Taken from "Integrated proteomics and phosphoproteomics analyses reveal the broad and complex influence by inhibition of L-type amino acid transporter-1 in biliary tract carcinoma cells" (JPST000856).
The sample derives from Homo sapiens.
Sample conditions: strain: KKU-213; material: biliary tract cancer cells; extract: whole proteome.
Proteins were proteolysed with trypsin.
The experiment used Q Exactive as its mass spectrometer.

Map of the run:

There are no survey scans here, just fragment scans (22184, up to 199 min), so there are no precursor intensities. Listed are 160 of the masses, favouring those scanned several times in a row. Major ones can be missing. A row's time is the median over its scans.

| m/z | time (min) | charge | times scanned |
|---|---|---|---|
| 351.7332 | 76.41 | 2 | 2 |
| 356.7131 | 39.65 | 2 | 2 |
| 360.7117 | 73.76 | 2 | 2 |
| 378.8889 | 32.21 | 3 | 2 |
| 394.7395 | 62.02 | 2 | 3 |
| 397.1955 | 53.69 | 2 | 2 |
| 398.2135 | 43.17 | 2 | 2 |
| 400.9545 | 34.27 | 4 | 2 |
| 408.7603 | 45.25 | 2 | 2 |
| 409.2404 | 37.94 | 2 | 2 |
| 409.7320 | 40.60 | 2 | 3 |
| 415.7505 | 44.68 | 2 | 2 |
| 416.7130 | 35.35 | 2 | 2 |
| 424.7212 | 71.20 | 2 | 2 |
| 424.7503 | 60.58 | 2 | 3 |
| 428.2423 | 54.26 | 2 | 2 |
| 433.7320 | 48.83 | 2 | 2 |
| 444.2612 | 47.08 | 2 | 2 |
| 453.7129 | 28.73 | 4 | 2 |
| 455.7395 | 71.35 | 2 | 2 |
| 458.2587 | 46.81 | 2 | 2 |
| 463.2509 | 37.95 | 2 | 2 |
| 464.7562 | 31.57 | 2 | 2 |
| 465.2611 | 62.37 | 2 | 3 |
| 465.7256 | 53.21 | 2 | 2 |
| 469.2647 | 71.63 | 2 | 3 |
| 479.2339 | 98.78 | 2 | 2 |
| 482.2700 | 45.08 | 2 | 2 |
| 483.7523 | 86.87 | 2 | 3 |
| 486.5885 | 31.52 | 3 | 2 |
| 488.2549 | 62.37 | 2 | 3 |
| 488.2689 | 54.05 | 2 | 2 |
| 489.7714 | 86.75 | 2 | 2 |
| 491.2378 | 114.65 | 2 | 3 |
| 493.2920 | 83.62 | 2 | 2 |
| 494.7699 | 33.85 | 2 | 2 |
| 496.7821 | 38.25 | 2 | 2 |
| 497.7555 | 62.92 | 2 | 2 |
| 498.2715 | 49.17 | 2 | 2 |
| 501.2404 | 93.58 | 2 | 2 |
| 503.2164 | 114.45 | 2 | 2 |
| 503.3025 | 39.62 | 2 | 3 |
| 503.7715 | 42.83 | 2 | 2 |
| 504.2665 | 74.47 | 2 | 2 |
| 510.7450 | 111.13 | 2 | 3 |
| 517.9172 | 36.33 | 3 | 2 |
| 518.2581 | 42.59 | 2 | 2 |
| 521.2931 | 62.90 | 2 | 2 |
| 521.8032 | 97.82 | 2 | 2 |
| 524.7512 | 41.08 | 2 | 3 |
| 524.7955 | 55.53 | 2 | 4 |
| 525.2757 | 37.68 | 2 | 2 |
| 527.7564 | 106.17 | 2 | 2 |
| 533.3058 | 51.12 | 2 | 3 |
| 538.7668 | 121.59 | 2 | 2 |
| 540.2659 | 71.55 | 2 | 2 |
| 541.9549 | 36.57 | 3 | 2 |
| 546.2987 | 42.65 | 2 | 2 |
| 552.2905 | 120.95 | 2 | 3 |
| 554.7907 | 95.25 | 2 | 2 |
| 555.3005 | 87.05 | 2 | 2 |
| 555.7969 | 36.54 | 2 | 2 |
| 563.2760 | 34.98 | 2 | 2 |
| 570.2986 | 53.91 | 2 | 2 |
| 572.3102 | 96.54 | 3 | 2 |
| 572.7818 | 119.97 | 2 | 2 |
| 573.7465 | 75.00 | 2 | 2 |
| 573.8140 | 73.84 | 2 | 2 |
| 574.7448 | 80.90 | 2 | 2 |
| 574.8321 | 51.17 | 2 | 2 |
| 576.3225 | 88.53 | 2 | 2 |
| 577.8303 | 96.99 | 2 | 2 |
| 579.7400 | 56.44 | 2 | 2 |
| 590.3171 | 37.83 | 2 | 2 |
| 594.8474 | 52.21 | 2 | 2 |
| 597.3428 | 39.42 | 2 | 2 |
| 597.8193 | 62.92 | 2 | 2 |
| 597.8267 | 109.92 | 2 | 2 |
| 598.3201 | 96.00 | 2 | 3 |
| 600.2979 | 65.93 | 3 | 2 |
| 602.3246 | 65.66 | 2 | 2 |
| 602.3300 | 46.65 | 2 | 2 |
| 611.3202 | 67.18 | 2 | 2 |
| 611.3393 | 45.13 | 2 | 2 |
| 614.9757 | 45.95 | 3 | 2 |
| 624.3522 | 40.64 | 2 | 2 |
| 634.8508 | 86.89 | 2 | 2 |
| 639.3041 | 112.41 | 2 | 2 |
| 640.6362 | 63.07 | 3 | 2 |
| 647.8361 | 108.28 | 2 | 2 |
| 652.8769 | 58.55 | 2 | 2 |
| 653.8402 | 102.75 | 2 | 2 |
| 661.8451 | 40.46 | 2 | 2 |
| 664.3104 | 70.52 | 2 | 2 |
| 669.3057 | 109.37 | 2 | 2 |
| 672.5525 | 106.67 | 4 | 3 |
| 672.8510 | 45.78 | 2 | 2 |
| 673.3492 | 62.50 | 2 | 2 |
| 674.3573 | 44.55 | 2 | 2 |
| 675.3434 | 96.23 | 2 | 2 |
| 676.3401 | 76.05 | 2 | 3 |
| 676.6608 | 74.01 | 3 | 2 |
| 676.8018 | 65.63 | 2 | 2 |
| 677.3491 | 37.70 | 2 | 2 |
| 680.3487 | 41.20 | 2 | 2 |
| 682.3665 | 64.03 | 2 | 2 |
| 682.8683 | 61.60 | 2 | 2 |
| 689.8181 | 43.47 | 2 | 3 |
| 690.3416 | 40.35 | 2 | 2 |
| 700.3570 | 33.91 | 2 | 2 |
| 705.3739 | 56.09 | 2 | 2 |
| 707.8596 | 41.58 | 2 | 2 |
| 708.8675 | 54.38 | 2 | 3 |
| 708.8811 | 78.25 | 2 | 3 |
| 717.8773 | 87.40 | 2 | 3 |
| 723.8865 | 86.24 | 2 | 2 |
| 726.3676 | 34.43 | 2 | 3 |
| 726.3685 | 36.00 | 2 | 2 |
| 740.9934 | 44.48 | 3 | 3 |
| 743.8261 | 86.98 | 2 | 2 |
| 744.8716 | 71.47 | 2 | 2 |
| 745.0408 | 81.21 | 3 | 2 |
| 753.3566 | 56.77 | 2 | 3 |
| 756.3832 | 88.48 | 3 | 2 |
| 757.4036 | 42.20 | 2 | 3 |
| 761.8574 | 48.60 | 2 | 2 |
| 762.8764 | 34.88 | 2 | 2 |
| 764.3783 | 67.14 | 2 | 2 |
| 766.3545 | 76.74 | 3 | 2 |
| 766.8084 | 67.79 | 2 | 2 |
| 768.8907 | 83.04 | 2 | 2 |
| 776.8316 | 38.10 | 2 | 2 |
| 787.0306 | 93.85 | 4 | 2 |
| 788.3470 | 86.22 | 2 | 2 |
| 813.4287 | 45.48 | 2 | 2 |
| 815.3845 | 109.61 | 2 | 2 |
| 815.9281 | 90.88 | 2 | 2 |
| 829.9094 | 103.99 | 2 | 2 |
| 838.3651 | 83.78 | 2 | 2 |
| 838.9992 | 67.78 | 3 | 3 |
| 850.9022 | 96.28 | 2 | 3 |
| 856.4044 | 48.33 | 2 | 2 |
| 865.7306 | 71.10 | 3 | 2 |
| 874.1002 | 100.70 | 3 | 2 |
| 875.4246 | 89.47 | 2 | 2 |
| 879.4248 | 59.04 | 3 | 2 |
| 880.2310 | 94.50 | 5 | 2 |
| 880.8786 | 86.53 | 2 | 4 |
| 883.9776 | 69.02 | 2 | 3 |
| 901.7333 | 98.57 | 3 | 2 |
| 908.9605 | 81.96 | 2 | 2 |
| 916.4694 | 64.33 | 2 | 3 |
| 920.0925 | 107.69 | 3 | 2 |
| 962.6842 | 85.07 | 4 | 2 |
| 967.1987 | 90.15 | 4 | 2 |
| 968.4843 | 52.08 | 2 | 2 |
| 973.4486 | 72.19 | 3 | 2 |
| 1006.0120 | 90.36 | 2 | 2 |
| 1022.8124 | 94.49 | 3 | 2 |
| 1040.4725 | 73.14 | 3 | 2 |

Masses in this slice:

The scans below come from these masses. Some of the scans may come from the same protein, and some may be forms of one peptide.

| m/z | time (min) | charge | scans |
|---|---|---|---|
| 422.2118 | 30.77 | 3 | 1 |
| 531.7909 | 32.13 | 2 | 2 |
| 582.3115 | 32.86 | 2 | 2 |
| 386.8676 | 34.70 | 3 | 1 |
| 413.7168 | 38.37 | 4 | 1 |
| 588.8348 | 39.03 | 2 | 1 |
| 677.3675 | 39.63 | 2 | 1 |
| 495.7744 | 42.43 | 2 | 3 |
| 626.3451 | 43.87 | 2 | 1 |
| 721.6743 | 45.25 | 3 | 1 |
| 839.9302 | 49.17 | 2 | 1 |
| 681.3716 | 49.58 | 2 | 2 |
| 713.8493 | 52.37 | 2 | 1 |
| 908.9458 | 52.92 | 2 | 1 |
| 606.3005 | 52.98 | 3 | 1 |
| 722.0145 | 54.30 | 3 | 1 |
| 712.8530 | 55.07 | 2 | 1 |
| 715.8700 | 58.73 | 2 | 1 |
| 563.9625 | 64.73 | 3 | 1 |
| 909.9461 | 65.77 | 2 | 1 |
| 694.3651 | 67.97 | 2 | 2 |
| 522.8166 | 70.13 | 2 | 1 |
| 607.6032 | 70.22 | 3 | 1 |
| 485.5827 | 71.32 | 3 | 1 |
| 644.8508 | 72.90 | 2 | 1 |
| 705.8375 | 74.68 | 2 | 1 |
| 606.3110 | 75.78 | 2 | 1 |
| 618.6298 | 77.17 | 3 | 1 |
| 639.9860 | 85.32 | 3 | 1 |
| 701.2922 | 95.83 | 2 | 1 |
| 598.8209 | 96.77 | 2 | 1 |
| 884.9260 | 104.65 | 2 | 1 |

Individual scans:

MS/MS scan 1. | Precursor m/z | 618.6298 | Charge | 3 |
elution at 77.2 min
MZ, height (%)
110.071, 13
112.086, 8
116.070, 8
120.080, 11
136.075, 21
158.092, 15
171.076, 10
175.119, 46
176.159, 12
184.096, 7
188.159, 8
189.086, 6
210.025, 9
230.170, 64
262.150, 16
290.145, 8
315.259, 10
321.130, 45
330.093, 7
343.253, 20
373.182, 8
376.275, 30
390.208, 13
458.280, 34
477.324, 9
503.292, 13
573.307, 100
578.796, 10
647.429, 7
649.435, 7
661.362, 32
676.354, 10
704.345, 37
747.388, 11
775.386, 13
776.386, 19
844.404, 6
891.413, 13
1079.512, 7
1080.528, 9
Candidates:
- [+229.1629]-LN[+0.9840]DMASTDDGTLQSR [0.99]
Identified fragments: 175.119 = y1, 262.150 = y2, 390.208 = y3, 503.292 = y4, 661.362 = y6, 776.386 = y7, 891.413 = y8, 343.253 = b1, 458.280 = b2, 573.307 = b3, 704.345 = b4, 775.386 = b5, 158.092 = y1-NH3, 373.182 = y3-NH3, 844.404 = b6-H2O, 315.259 = a1, 676.354 = a4, 747.388 = a5, 171.076 = int ST-H2O, 189.086 = int ST, 112.086 = imm R-NH3, 230.170 = intact tag

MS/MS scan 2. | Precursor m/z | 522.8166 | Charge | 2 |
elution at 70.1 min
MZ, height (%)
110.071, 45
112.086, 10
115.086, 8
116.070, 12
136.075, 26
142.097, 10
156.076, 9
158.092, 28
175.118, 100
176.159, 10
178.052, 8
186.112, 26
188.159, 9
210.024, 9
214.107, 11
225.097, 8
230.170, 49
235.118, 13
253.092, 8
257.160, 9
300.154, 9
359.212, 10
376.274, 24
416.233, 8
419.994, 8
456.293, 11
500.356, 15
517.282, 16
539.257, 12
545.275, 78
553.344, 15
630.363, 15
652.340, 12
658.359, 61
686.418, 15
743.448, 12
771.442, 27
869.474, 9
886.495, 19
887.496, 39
Candidates:
- [+229.1629]-EGELLVR [0.99]
Identified fragments: 175.118 = y1, 500.356 = y4, 686.418 = y6, 359.212 = b1, 416.233 = b2, 545.275 = b3, 658.359 = b4, 771.442 = b5, 158.092 = y1-NH3, 257.160 = y2-NH3, 517.282 = a3, 630.363 = a4, 743.448 = a5, 300.154 = int GEL, 112.086 = imm R-NH3, 230.170 = intact tag

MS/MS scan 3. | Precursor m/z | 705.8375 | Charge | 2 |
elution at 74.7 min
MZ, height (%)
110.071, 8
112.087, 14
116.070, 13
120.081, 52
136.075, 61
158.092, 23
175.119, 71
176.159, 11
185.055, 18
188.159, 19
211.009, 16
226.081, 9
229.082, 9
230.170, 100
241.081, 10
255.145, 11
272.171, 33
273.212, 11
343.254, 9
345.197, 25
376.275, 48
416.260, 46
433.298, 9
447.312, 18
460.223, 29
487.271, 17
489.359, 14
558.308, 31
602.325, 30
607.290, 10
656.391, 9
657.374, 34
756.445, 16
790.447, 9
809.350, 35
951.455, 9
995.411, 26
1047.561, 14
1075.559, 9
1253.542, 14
Candidates:
- [+229.1629]-DDFSDADQLR [0.99]
Identified fragments: 175.119 = y1, 416.260 = y3, 602.325 = y5, 951.455 = y8, 345.197 = b1, 460.223 = b2, 607.290 = b3, 809.350 = b5, 995.411 = b7, 158.092 = y1-NH3, 112.087 = imm R-NH3, 120.081 = imm F, 230.170 = intact tag

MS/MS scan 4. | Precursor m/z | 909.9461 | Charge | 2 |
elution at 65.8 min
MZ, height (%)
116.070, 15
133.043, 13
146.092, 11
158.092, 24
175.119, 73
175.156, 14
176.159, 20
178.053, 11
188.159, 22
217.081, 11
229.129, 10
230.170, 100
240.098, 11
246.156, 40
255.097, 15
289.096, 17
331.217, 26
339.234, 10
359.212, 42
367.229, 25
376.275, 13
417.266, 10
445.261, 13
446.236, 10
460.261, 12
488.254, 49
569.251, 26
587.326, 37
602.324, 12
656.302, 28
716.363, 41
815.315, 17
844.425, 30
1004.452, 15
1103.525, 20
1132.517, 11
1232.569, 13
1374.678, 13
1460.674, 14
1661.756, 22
Candidates:
- [+229.1629]-EEVEQC[+57.0215]QQLAEAR [0.99]
Identified fragments: 175.119 = y1, 246.156 = y2, 446.236 = y4, 1103.525 = y9, 1232.569 = y10, 1460.674 = y12, 359.212 = b1, 488.254 = b2, 587.326 = b3, 716.363 = b4, 844.425 = b5, 1004.452 = b6, 1132.517 = b7, 158.092 = y1-NH3, 229.129 = y2-NH3, 331.217 = a1, 460.261 = a2, 289.096 = int QC[+57.0215], 133.043 = imm C(cam), 230.170 = intact tag

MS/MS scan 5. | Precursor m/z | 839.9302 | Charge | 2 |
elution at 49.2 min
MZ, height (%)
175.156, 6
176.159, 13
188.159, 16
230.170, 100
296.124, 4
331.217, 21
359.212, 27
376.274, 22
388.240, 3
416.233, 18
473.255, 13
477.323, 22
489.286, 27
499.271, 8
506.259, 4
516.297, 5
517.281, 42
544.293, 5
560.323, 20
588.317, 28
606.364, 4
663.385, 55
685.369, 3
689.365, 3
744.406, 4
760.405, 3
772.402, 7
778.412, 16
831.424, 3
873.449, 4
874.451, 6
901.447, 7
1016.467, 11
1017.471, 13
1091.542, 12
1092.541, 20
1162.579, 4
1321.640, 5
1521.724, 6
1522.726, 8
Candidates:
- [+229.1629]-EGTAPSEN[+0.9840]GETK[+229.1629] [0.99]
Identified fragments: 376.274 = y1, 477.323 = y2, 606.364 = y3, 663.385 = y4, 778.412 = y5, 1091.542 = y8, 1162.579 = y9, 359.212 = b1, 416.233 = b2, 517.281 = b3, 588.317 = b4, 685.369 = b5, 772.402 = b6, 901.447 = b7, 1016.467 = b8, 760.405 = y5-H2O, 499.271 = b3-H2O, 331.217 = a1, 388.240 = a2, 489.286 = a3, 560.323 = a4, 744.406 = a6, 873.449 = a7, 230.170 = intact tag, 1017.471 = b8 iso1

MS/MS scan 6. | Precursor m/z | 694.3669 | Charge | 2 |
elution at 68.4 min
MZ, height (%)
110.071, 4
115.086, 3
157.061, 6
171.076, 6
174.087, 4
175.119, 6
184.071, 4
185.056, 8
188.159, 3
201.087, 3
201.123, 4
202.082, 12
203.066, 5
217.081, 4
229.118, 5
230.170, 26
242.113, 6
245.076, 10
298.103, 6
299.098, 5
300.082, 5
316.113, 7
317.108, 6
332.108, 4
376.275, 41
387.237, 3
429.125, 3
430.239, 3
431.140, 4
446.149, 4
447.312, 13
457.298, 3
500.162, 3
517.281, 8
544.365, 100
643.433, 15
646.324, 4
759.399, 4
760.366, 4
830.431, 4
Candidates:
- NSDEADLVPAK[+229.1629] [0.99]
Identified fragments: 376.275 = y1, 447.312 = y2, 544.365 = y3, 643.433 = y4, 202.082 = b2, 317.108 = b3, 446.149 = b4, 184.071 = b2-H2O, 185.056 = b2-NH3, 299.098 = b3-H2O, 300.082 = b3-NH3, 429.125 = b4-NH3, 500.162 = b5-NH3, 174.087 = a2, 201.087 = int EA, 201.123 = int DL-CO, 203.066 = int SD, 217.081 = int DE-CO, 229.118 = int DL, 245.076 = int DE, 298.103 = int DEA-H2O, 316.113 = int DEA, 332.108 = int SDE, 431.140 = int DEAD, 230.170 = intact tag

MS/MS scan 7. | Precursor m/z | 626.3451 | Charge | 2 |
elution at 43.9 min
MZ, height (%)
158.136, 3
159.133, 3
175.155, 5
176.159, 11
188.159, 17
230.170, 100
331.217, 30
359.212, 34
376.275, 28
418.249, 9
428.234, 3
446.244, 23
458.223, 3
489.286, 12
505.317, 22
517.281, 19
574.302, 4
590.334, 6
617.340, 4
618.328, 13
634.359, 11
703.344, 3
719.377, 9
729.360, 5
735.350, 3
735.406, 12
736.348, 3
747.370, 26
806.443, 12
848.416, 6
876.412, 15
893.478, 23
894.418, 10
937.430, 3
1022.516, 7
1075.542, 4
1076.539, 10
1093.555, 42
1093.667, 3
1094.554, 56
Candidates:
- [+229.1629]-ESATEEK[+229.1629] [0.99]
Identified fragments: 376.275 = y1, 505.317 = y2, 634.359 = y3, 735.406 = y4, 806.443 = y5, 893.478 = y6, 359.212 = b1, 446.244 = b2, 517.281 = b3, 618.328 = b4, 747.370 = b5, 876.412 = b6, 428.234 = b2-H2O, 729.360 = b5-H2O, 331.217 = a1, 418.249 = a2, 489.286 = a3, 590.334 = a4, 719.377 = a5, 848.416 = a6, 617.340 = precursor-H2O(2+), 230.170 = intact tag

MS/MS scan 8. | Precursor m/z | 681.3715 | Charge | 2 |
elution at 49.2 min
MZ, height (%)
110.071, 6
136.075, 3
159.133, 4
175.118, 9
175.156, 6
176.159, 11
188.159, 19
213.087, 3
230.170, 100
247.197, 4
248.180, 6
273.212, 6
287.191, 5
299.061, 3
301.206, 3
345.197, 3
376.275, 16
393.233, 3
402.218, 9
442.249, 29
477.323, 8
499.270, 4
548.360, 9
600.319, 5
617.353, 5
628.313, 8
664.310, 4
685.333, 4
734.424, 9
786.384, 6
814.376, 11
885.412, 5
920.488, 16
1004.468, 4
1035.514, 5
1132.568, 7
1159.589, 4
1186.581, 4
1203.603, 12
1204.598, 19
Candidates:
- [+229.1629]-PDGEGEATK[+229.1629] [0.99]
Identified fragments: 376.275 = y1, 477.323 = y2, 548.360 = y3, 734.424 = y5, 920.488 = y7, 1035.514 = y8, 442.249 = b2, 499.270 = b3, 628.313 = b4, 685.333 = b5, 814.376 = b6, 885.412 = b7, 600.319 = a4, 786.384 = a6, 230.170 = intact tag

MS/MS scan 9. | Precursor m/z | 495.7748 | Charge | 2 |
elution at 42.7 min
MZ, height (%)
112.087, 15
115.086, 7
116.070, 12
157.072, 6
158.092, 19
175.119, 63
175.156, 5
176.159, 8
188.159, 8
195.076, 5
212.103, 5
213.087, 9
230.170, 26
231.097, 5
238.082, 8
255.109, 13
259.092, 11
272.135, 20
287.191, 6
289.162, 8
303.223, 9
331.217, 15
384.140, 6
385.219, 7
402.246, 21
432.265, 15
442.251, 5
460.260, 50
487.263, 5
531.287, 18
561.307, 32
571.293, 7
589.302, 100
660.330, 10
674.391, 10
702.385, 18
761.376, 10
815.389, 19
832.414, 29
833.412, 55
Candidates:
- [+229.1629]-TEEAVGR [0.95]
Identified fragments: 175.119 = y1, 402.246 = y4, 531.287 = y5, 331.217 = b1, 460.260 = b2, 589.302 = b3, 158.092 = y1-NH3, 385.219 = y4-NH3, 442.251 = b2-H2O, 571.293 = b3-H2O, 303.223 = a1, 432.265 = a2, 561.307 = a3, 487.263 = precursor-NH3(2+), 231.097 = int EE-CO, 259.092 = int EE, 112.087 = imm R-NH3, 230.170 = intact tag

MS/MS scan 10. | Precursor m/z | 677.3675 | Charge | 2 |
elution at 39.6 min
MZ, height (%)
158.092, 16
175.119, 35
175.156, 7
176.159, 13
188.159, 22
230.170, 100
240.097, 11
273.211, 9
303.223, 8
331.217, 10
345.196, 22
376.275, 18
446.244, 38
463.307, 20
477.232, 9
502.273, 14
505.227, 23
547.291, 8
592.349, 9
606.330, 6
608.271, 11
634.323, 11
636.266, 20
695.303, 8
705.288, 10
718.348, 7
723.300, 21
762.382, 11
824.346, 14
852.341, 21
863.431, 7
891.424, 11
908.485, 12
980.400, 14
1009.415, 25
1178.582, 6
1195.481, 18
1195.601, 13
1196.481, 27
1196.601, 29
Candidates:
- [+229.1629]-TDTSQESK[+229.1629] [0.99]
Identified fragments: 376.275 = y1, 463.307 = y2, 592.349 = y3, 908.485 = y6, 331.217 = b1, 446.244 = b2, 547.291 = b3, 634.323 = b4, 762.382 = b5, 891.424 = b6, 303.223 = a1, 606.330 = a4, 863.431 = a6, 230.170 = intact tag
Looks chimeric with: [+229.1629]-DC[+57.0215]MSEQQAR (2+), giving 175.119 = y1, 502.273 = y4, 505.227 = b2, 636.266 = b3, 718.348 = y6, 723.300 = b4, 852.341 = b5, 980.400 = b6, 1009.415 = y8

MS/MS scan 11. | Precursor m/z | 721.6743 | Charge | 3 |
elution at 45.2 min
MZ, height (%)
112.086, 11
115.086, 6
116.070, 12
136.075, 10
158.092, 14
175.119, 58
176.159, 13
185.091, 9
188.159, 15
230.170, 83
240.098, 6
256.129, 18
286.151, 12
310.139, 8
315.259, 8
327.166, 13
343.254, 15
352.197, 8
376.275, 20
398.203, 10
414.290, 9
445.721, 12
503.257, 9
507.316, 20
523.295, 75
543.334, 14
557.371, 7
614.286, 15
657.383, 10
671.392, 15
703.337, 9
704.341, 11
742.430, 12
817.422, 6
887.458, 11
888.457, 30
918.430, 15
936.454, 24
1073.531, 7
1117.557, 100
Candidates:
- [+229.1629]-EREC[+57.0215]NPPN[+0.9840]SQPASYQR [0.60]
Identified fragments: 175.119 = y1, 936.454 = y8, 918.430 = b5, 614.286 = b8(2+), 158.092 = y1-NH3, 286.151 = y2-NH3, 704.341 = y6-NH3, 256.129 = int PAS, 310.139 = int PPN[+0.9840], 112.086 = imm R-NH3, 136.075 = imm Y, 230.170 = intact tag

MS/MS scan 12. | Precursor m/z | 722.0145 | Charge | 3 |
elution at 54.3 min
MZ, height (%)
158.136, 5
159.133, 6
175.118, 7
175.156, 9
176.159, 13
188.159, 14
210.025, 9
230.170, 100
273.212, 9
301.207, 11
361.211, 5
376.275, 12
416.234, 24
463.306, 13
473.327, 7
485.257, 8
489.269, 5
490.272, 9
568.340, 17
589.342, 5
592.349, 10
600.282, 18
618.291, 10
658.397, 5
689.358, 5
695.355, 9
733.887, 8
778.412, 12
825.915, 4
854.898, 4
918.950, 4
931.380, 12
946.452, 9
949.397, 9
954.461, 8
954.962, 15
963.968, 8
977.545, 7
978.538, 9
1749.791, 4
Candidates:
- [+229.1629]-ADS[+79.9663]DSEDK[+229.1629]GEESK[+229.1629] [0.65]
- [+229.1629]-ADSDS[+79.9663]EDK[+229.1629]GEESK[+229.1629] [0.35]
Identified fragments (best match): 376.275 = y1, 463.306 = y2, 592.349 = y3, 778.412 = y5, 568.340 = y6(2+), 733.887 = y9(2+), 301.207 = b1, 416.234 = b2, 825.915 = y11-H3PO4(2+), 485.257 = b3-H3PO4, 600.282 = b4-H3PO4, 931.380 = b7-H3PO4, 273.212 = a1, 689.358 = precursor-H3PO4(3+), 230.170 = intact tag

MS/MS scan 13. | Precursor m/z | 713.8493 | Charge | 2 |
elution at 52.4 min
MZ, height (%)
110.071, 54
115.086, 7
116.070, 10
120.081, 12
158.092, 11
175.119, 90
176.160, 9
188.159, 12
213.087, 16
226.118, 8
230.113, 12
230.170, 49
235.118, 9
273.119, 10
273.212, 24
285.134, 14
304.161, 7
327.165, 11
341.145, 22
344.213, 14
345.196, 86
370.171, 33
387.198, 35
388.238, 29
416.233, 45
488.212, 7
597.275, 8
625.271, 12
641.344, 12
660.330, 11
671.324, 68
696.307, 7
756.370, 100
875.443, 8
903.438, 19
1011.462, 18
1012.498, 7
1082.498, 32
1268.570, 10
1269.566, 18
Candidates:
- [+229.1629]-DAPQDFHPDR [0.99]
Identified fragments: 175.119 = y1, 387.198 = y3, 671.324 = y5, 1011.462 = y8, 1082.498 = y9, 345.196 = b1, 416.233 = b2, 641.344 = b4, 756.370 = b5, 903.438 = b6, 158.092 = y1-NH3, 273.119 = y2-NH3, 370.171 = y3-NH3, 388.238 = a2, 875.443 = a6, 213.087 = int PD, 226.118 = int PQ, 235.118 = int HP, 285.134 = int FH, 341.145 = int PQD, 488.212 = int PQDF, 625.271 = int PQDFH, 110.071 = imm H, 120.081 = imm F, 230.170 = intact tag

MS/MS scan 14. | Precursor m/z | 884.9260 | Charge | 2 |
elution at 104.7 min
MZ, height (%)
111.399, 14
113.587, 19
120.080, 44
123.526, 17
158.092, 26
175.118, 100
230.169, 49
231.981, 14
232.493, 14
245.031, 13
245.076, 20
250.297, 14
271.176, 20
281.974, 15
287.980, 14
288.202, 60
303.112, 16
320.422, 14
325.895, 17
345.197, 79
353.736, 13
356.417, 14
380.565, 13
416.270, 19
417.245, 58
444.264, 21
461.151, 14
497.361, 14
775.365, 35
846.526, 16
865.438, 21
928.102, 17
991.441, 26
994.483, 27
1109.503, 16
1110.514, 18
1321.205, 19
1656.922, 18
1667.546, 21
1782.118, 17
Candidates:
- [+229.1629]-DVTDDESFVDELR [0.99]
Identified fragments: 175.118 = y1, 288.202 = y2, 417.245 = y3, 865.438 = y7, 994.483 = y8, 1109.503 = y9, 345.197 = b1, 444.264 = b2, 775.365 = b5, 991.441 = b7, 158.092 = y1-NH3, 271.176 = y2-NH3, 416.270 = a2, 245.076 = int DE, 461.151 = int TDDE, 120.080 = imm F, 230.169 = intact tag, 1110.514 = y9 iso1

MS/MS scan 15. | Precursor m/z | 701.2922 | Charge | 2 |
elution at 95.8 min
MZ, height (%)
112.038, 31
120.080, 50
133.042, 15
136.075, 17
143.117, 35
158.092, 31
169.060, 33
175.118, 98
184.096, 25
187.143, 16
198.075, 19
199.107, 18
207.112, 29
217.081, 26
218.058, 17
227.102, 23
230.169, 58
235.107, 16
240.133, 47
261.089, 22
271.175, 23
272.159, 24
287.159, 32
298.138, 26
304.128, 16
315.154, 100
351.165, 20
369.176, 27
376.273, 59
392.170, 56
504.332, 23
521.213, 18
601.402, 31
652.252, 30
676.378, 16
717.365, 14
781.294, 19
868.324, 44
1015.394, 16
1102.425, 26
Candidates:
- [+42.0106]-SGLSFSEMEGC[+57.0215]R [0.99]
Identified fragments: 175.118 = y1, 392.170 = y3, 521.213 = y4, 652.252 = y5, 781.294 = y6, 868.324 = y7, 1015.394 = y8, 1102.425 = y9, 158.092 = y1-NH3, 169.060 = b2-H2O, 369.176 = b4-H2O, 272.159 = a3, 120.080 = imm F, 133.042 = imm C(cam)

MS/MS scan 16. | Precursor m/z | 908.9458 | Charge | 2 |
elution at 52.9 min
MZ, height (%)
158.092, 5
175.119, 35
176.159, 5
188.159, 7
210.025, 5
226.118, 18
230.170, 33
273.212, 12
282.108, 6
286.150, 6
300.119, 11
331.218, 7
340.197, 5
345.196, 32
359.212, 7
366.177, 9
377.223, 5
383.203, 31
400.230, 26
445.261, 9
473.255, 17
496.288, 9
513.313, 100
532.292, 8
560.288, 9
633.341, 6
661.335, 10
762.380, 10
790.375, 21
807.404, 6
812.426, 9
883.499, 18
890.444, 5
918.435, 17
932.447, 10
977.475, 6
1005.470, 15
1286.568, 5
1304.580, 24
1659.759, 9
Candidates:
- [+229.1629]-DQSTEQSPSDLPQR [0.99]
Identified fragments: 175.119 = y1, 400.230 = y3, 513.313 = y4, 812.426 = y7, 345.196 = b1, 473.255 = b2, 560.288 = b3, 661.335 = b4, 790.375 = b5, 918.435 = b6, 1005.470 = b7, 1304.580 = b10, 158.092 = y1-NH3, 286.150 = y2-NH3, 383.203 = y3-NH3, 496.288 = y4-NH3, 1286.568 = b10-H2O, 445.261 = a2, 532.292 = a3, 633.341 = a4, 762.380 = a5, 890.444 = a6, 977.475 = a7, 226.118 = int PQ, 282.108 = int PSD-H2O, 300.119 = int PSD, 230.170 = intact tag

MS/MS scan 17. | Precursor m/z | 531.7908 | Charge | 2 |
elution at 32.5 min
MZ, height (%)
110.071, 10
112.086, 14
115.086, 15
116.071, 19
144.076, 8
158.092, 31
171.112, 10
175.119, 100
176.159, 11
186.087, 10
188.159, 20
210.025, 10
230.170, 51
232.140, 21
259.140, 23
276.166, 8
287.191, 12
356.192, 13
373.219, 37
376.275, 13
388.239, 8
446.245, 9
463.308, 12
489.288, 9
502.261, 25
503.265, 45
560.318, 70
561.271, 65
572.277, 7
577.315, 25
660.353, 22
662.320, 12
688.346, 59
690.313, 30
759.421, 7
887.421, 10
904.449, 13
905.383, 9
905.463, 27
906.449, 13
Candidates:
- [+229.1629]-GTN[+0.9840]GQVTR [0.99]
Identified fragments: 175.119 = y1, 276.166 = y2, 560.318 = y5, 287.191 = b1, 388.239 = b2, 503.265 = b3, 688.346 = b5, 158.092 = y1-NH3, 259.140 = y2-NH3, 660.353 = a5, 112.086 = imm R-NH3, 230.170 = intact tag

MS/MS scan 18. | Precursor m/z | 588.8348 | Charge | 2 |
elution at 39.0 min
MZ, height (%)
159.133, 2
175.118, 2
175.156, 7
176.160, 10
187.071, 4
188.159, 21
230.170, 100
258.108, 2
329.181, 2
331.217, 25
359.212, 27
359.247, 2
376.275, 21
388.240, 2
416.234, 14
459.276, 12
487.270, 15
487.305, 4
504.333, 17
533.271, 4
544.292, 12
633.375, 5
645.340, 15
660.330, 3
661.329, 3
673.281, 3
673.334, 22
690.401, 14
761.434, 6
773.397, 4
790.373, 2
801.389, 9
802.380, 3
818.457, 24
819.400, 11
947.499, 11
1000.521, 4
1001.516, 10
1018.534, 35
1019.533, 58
Candidates:
- [+229.1629]-EGAGEQK[+229.1629] [0.99]
Identified fragments: 376.275 = y1, 504.333 = y2, 633.375 = y3, 690.401 = y4, 761.434 = y5, 818.457 = y6, 359.212 = b1, 416.234 = b2, 487.270 = b3, 544.292 = b4, 673.334 = b5, 801.389 = b6, 359.247 = y1-NH3, 487.305 = y2-NH3, 331.217 = a1, 388.240 = a2, 459.276 = a3, 645.340 = a5, 773.397 = a6, 187.071 = int GE, 258.108 = int EQ, 230.170 = intact tag

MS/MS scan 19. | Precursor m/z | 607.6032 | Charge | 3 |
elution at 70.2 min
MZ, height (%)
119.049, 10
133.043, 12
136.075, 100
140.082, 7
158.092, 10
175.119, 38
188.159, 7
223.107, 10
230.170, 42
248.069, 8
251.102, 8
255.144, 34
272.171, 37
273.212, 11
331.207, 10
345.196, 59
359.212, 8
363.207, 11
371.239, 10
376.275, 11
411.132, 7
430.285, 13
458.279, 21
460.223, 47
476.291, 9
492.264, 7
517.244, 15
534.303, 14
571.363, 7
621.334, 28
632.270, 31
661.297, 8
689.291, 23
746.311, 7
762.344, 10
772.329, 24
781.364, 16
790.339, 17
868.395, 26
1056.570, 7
Candidates:
- [+229.1629]-DN[+0.9840]GN[+0.9840]GTYSC[+57.0215]SYVPR [0.99]
Identified fragments: 175.119 = y1, 272.171 = y2, 371.239 = y3, 534.303 = y4, 621.334 = y5, 781.364 = y6, 868.395 = y7, 345.196 = b1, 460.223 = b2, 517.244 = b3, 632.270 = b4, 689.291 = b5, 790.339 = b6, 158.092 = y1-NH3, 255.144 = y2-NH3, 772.329 = b6-H2O, 661.297 = a5, 762.344 = a6, 223.107 = int YS-CO, 248.069 = int SC[+57.0215], 251.102 = int YS, 411.132 = int YSC[+57.0215], 133.043 = imm C(cam), 136.075 = imm Y, 230.170 = intact tag

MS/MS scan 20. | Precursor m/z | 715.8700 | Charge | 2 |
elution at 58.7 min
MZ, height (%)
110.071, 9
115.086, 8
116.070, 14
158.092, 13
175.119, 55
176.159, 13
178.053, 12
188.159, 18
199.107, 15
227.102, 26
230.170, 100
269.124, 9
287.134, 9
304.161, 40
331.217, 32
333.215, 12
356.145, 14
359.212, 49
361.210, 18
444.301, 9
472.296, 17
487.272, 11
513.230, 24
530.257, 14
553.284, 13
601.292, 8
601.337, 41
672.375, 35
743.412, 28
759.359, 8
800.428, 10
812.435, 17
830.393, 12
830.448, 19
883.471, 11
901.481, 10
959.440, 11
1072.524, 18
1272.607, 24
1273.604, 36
Candidates:
- [+229.1629]-ELEAASAPEER [0.99]
Identified fragments: 175.119 = y1, 304.161 = y2, 530.257 = y4, 601.292 = y5, 759.359 = y7, 830.393 = y8, 959.440 = y9, 1072.524 = y10, 359.212 = b1, 472.296 = b2, 601.337 = b3, 672.375 = b4, 743.412 = b5, 830.448 = b6, 901.481 = b7, 158.092 = y1-NH3, 287.134 = y2-NH3, 513.230 = y4-NH3, 812.435 = b6-H2O, 883.471 = b7-H2O, 331.217 = a1, 444.301 = a2, 199.107 = int PE-CO, 227.102 = int PE, 356.145 = int PEE, 230.170 = intact tag

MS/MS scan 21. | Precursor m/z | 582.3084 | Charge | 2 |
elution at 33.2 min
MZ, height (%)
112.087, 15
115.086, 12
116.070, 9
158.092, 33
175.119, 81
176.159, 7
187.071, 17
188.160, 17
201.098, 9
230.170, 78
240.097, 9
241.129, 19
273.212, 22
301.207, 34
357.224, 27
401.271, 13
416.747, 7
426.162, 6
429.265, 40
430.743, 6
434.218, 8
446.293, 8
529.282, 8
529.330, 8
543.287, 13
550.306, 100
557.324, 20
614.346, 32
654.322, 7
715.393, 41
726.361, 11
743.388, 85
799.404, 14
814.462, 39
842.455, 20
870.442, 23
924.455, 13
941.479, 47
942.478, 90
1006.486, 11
Candidates:
- [+229.1629]-AQQGEVM[+15.9949]R [0.99]
Identified fragments: 175.119 = y1, 301.207 = b1, 429.265 = b2, 557.324 = b3, 614.346 = b4, 743.388 = b5, 842.455 = b6, 158.092 = y1-NH3, 357.224 = y3-CH4SO, 543.287 = y5-CH4SO, 799.404 = y7-CH4SO, 726.361 = b5-NH3, 273.212 = a1, 401.271 = a2, 529.330 = a3, 715.393 = a5, 814.462 = a6, 550.306 = precursor-CH4SO(2+), 112.087 = imm R-NH3, 230.170 = intact tag

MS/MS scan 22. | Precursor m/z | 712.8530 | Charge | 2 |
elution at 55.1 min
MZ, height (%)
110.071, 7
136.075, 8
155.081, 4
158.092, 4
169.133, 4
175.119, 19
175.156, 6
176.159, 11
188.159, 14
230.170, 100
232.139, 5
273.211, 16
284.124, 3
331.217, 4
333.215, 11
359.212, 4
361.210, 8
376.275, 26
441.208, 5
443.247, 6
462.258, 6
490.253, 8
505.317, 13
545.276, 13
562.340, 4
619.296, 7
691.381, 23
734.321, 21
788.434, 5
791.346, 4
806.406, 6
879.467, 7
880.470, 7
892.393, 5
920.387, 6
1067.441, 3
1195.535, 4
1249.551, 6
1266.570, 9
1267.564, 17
Candidates:
- [+229.1629]-MEEDGEEK[+229.1629] [0.99]
Identified fragments: 376.275 = y1, 505.317 = y2, 691.381 = y4, 806.406 = y5, 361.210 = b1, 490.253 = b2, 619.296 = b3, 734.321 = b4, 791.346 = b5, 920.387 = b6, 333.215 = a1, 462.258 = a2, 892.393 = a6, 230.170 = intact tag

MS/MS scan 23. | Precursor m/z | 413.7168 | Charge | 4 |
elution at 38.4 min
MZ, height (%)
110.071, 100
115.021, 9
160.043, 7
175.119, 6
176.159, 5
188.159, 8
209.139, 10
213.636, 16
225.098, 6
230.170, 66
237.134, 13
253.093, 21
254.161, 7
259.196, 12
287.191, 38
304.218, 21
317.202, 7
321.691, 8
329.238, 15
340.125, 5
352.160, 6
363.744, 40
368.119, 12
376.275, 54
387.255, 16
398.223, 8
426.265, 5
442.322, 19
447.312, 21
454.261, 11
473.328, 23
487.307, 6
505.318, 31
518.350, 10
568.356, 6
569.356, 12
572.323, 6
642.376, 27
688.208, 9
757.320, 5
Candidates:
- [+229.1629]-GQEN[+0.9840]DHVHEK[+229.1629] [0.35]
- [+229.1629]-GQ[+0.9840]ENDHVHEK[+229.1629] [0.20]
Identified fragments (best match): 376.275 = y1, 505.318 = y2, 642.376 = y3, 321.691 = y3(2+), 287.191 = b1, 487.307 = y2-H2O, 398.223 = b2-NH3, 757.320 = b5-NH3, 259.196 = a1, 387.255 = a2, 209.139 = int HV-CO, 225.098 = int DH-CO, 237.134 = int HV, 253.093 = int DH, 352.160 = int DHV, 368.119 = int N[+0.9840]DH, 110.071 = imm H, 230.170 = intact tag

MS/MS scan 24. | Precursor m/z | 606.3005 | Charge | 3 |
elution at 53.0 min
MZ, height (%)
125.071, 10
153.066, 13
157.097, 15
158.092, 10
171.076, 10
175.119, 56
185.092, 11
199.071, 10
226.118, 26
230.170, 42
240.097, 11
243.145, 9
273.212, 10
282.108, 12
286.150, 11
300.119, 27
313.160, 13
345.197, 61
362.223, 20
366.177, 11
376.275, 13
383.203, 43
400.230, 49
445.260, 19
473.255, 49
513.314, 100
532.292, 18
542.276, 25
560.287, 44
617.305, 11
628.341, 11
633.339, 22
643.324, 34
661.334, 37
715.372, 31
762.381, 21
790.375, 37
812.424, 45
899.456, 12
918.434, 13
The same neutral mass as scan 16, at another charge and at about the same time. Recurring here: that scan's b3, b4, b5, b6, y1, y3, y4 and y7.
Candidates:
- [+229.1629]-DQSTEQSPSDLPQR [0.99]
Identified fragments: 175.119 = y1, 400.230 = y3, 513.314 = y4, 628.341 = y5, 715.372 = y6, 812.424 = y7, 899.456 = y8, 345.197 = b1, 473.255 = b2, 560.287 = b3, 661.334 = b4, 790.375 = b5, 918.434 = b6, 158.092 = y1-NH3, 286.150 = y2-NH3, 383.203 = y3-NH3, 542.276 = b3-H2O, 643.324 = b4-H2O, 445.260 = a2, 532.292 = a3, 633.339 = a4, 762.381 = a5, 157.097 = int SP-CO, 185.092 = int SP, 226.118 = int PQ, 282.108 = int PSD-H2O, 300.119 = int PSD, 230.170 = intact tag

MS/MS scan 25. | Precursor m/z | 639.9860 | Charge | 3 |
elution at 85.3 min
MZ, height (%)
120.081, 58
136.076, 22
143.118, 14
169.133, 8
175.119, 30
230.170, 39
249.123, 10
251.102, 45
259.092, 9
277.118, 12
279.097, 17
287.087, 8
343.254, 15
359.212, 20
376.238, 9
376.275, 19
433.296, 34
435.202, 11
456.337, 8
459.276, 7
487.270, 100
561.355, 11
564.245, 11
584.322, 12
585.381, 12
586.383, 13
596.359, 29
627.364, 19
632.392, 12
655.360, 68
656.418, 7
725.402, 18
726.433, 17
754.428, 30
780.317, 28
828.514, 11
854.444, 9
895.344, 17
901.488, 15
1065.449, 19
Candidates:
- [+229.1629]-EQPAVVGLDSEEMER [0.99]
Identified fragments: 175.119 = y1, 435.202 = y3, 564.245 = y4, 780.317 = y6, 895.344 = y7, 1065.449 = y9, 359.212 = b1, 487.270 = b2, 584.322 = b3, 655.360 = b4, 754.428 = b5, 459.276 = a2, 627.364 = a4, 726.433 = a5, 259.092 = int EE, 230.170 = intact tag

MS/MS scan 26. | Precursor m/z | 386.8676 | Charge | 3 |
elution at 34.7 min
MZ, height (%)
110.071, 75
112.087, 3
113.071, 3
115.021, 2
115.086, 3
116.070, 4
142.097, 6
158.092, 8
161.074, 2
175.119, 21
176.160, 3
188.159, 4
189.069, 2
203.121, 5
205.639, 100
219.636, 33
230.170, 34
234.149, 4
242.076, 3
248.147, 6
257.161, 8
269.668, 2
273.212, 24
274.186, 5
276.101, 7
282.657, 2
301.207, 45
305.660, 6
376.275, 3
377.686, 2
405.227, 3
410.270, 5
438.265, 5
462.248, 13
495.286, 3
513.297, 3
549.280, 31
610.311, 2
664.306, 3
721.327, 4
Candidates:
- [+229.1629]-AHGN[+0.9840]SGMVR [0.99]
Identified fragments: 175.119 = y1, 274.186 = y2, 405.227 = y3, 462.248 = y4, 549.280 = y5, 664.306 = y6, 721.327 = y7, 301.207 = b1, 438.265 = b2, 219.636 = b2(2+), 495.286 = b3, 248.147 = b3(2+), 610.311 = b4, 305.660 = b4(2+), 377.686 = b6(2+), 158.092 = y1-NH3, 257.161 = y2-NH3, 273.212 = a1, 410.270 = a2, 161.074 = int GM-CO, 189.069 = int GM, 276.101 = int SGM, 110.071 = imm H, 112.087 = imm R-NH3, 230.170 = intact tag

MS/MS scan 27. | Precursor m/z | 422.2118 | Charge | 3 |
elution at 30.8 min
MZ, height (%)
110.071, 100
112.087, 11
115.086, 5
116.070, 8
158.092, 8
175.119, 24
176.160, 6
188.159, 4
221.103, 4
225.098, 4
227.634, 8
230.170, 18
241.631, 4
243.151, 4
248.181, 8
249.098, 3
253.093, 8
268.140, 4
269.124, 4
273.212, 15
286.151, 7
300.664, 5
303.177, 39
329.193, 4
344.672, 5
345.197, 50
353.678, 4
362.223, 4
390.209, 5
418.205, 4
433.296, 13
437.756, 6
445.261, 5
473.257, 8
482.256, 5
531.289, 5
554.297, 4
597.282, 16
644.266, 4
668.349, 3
Candidates:
- [+229.1629]-N[+0.9840]HDHLDQR [0.99]
Identified fragments: 175.119 = y1, 303.177 = y2, 418.205 = y3, 531.289 = y4, 668.349 = y5, 345.197 = b1, 482.256 = b2, 241.631 = b2(2+), 597.282 = b3, 158.092 = y1-NH3, 286.151 = y2-NH3, 225.098 = int HD-CO, 253.093 = int HD, 110.071 = imm H, 112.087 = imm R-NH3, 230.170 = intact tag

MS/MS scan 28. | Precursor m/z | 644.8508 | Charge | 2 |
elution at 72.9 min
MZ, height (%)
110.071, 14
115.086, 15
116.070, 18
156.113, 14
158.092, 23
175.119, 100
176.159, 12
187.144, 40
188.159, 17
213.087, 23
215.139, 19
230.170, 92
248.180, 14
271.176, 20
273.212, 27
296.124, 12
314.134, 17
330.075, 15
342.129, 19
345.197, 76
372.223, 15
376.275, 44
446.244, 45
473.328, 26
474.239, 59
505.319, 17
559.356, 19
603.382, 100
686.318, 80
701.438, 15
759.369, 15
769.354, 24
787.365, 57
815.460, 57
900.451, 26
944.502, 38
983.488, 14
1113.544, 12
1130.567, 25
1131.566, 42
Candidates:
- [+229.1629]-DEPDTLTLR [0.99]
Identified fragments: 175.119 = y1, 603.382 = y5, 815.460 = y7, 944.502 = y8, 345.197 = b1, 474.239 = b2, 686.318 = b4, 787.365 = b5, 900.451 = b6, 158.092 = y1-NH3, 271.176 = y2-NH3, 372.223 = y3-NH3, 769.354 = b5-H2O, 983.488 = b7-H2O, 446.244 = a2, 759.369 = a5, 187.144 = int TL-CO, 213.087 = int PD, 215.139 = int TL, 296.124 = int PDT-H2O, 314.134 = int PDT, 342.129 = int EPD, 230.170 = intact tag

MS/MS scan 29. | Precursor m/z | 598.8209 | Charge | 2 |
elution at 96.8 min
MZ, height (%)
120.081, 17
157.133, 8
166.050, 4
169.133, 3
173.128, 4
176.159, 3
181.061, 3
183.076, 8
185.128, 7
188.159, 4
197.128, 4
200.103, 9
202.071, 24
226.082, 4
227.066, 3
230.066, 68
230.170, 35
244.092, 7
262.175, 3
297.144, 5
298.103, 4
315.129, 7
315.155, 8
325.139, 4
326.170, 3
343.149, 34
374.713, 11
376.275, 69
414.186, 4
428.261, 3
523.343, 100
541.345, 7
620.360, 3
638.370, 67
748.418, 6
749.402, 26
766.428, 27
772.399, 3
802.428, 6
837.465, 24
Candidates: unknown

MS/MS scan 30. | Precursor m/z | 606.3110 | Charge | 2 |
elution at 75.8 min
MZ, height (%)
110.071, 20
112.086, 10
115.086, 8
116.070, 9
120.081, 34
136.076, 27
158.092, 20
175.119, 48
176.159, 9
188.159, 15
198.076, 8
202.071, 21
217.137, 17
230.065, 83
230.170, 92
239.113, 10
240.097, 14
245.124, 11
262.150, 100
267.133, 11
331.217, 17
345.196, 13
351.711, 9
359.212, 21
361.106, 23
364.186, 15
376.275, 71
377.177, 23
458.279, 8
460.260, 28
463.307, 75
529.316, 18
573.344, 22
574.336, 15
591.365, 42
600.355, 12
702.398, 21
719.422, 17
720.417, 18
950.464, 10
Candidates:
- [+229.1629]-ETLFN[+0.9840]DSR [0.99]
Identified fragments: 175.119 = y1, 262.150 = y2, 377.177 = y3, 359.212 = b1, 460.260 = b2, 573.344 = b3, 720.417 = b4, 950.464 = b6, 158.092 = y1-NH3, 245.124 = y2-NH3, 702.398 = b4-H2O, 331.217 = a1, 112.086 = imm R-NH3, 120.081 = imm F, 230.170 = intact tag

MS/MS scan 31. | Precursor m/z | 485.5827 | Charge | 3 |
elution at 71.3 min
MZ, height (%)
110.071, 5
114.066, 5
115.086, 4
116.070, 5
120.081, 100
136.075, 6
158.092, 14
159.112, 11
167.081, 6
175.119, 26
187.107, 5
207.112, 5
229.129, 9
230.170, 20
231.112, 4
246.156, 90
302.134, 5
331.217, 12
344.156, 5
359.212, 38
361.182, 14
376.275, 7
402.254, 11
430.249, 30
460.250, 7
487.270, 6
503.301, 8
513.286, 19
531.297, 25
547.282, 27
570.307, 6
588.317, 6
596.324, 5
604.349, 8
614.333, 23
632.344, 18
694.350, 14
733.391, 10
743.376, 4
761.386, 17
Candidates:
- [+229.1629]-EATTEFSVDAR [0.99]
Identified fragments: 175.119 = y1, 246.156 = y2, 361.182 = y3, 460.250 = y4, 547.282 = y5, 694.350 = y6, 359.212 = b1, 430.249 = b2, 531.297 = b3, 632.344 = b4, 761.386 = b5, 158.092 = y1-NH3, 229.129 = y2-NH3, 344.156 = y3-NH3, 513.286 = b3-H2O, 614.333 = b4-H2O, 743.376 = b5-H2O, 331.217 = a1, 402.254 = a2, 503.301 = a3, 604.349 = a4, 733.391 = a5, 159.112 = int SV-CO, 187.107 = int SV, 302.134 = int SVD, 120.081 = imm F, 230.170 = intact tag

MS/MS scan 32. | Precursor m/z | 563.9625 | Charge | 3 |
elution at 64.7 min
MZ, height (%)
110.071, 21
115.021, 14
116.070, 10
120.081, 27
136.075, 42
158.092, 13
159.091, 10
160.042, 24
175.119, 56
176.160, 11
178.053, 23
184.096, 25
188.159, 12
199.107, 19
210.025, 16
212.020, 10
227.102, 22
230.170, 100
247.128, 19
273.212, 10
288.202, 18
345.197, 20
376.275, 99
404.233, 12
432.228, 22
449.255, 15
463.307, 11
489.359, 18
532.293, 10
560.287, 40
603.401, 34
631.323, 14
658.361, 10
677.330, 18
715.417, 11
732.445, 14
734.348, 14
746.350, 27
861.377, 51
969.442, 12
Candidates:
- [+229.1629]-DSQADDPENIK[+229.1629] [0.99]
Identified fragments: 376.275 = y1, 489.359 = y2, 603.401 = y3, 732.445 = y4, 345.197 = b1, 432.228 = b2, 560.287 = b3, 631.323 = b4, 746.350 = b5, 861.377 = b6, 715.417 = y4-NH3, 404.233 = a2, 532.293 = a3, 230.170 = intact tag

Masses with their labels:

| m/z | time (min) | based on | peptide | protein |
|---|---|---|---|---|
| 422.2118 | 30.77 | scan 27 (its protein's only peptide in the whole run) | [+229.1629]-N[+0.9840]HDHLDQR | PLXNA1 (rests on one peptide) |
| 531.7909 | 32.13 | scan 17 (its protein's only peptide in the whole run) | [+229.1629]-GTN[+0.9840]GQVTR | PAIP1 (rests on one peptide) |
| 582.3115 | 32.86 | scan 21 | [+229.1629]-AQQGEVM[+15.9949]R | XPO5 |
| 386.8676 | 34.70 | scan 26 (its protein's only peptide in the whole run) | [+229.1629]-AHGN[+0.9840]SGMVR | RPL35A (rests on one peptide) |
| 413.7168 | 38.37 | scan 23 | [+229.1629]-GQEN[+0.9840]DHVHEK[+229.1629] (only a guess) | PPIG, if the peptide is right |
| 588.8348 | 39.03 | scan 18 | [+229.1629]-EGAGEQK[+229.1629] | ILF3 |
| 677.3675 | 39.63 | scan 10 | [+229.1629]-TDTSQESK[+229.1629] | XPO5 |
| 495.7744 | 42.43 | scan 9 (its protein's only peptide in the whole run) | [+229.1629]-TEEAVGR | PPP6R2 (rests on one peptide) |
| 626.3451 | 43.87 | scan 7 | [+229.1629]-ESATEEK[+229.1629] | PPIG (or a close relative) |
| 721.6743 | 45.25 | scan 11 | [+229.1629]-EREC[+57.0215]NPPN[+0.9840]SQPASYQR (uncertain) | PPIG, if the peptide is right |
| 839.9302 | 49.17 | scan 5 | [+229.1629]-EGTAPSEN[+0.9840]GETK[+229.1629] | HMGN3 |
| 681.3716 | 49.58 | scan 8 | [+229.1629]-PDGEGEATK[+229.1629] | G6PD |
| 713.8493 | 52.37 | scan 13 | [+229.1629]-DAPQDFHPDR | FLNA |
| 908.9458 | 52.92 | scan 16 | [+229.1629]-DQSTEQSPSDLPQR | VCPIP1 |
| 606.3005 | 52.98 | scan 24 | [+229.1629]-DQSTEQSPSDLPQR | VCPIP1 |
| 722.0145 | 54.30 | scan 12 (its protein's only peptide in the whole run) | [+229.1629]-ADS[+79.9663]DSEDK[+229.1629]GEESK[+229.1629] (site uncertain) | CBX1 (rests on one peptide) |
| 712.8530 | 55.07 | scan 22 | [+229.1629]-MEEDGEEK[+229.1629] | ILF3 |
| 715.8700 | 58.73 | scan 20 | [+229.1629]-ELEAASAPEER | EIF4G3 |
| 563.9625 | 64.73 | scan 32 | [+229.1629]-DSQADDPENIK[+229.1629] | EIF4G3 |
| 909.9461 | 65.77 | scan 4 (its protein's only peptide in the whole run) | [+229.1629]-EEVEQC[+57.0215]QQLAEAR | FYCO1 (rests on one peptide) |
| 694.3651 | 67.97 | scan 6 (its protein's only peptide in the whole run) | NSDEADLVPAK[+229.1629] | CBX1 (rests on one peptide) |
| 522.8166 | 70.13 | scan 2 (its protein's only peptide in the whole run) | [+229.1629]-EGELLVR | RYR1 (or a close relative) (rests on one peptide) |
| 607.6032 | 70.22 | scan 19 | [+229.1629]-DN[+0.9840]GN[+0.9840]GTYSC[+57.0215]SYVPR | FLNA |
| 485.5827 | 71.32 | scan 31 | [+229.1629]-EATTEFSVDAR | FLNA |
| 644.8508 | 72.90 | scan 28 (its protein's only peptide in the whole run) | [+229.1629]-DEPDTLTLR | SRCAP (rests on one peptide) |
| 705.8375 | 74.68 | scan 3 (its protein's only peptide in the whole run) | [+229.1629]-DDFSDADQLR | NDFIP2 (rests on one peptide) |
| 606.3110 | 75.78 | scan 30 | [+229.1629]-ETLFN[+0.9840]DSR | GRIPAP1 |
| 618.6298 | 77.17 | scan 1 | [+229.1629]-LN[+0.9840]DMASTDDGTLQSR | RANBP3 |
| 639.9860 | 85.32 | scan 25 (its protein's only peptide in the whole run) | [+229.1629]-EQPAVVGLDSEEMER | DCP1A (rests on one peptide) |
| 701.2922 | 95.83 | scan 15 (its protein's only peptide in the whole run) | [+42.0106]-SGLSFSEMEGC[+57.0215]R | C3orf38 (rests on one peptide) |
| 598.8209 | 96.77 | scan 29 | unassigned | - |
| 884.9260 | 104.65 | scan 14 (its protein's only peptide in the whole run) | [+229.1629]-DVTDDESFVDELR | SNX14 (rests on one peptide) |

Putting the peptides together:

- Scans 6 and 12: 2 peptides of Chromobox protein homolog 1 (CBX1, P83916). These scans cover residues 87-99 and 140-150 of its 185 residues.
- Scans 10 and 21: 2 peptides of Exportin-5 (XPO5, Q9HAV4). These scans cover residues 209-216 and 441-448 of its 1204 residues.
- Scans 13, 19 and 31: 3 peptides of Filamin-A (FLNA, P21333). These scans cover residues 665-674, 725-738 and 1273-1283 of its 2647 residues.
- Scans 18 and 22: 2 peptides of Interleukin enhancer-binding factor 3 (ILF3, Q12906). These scans cover residues 75-81 and 374-381 of its 894 residues.
- Scans 20 and 32: 2 peptides of Eukaryotic translation initiation factor 4 gamma 3 (EIF4G3, O43432). These scans cover residues 740-750 and 861-871 of its 1585 residues.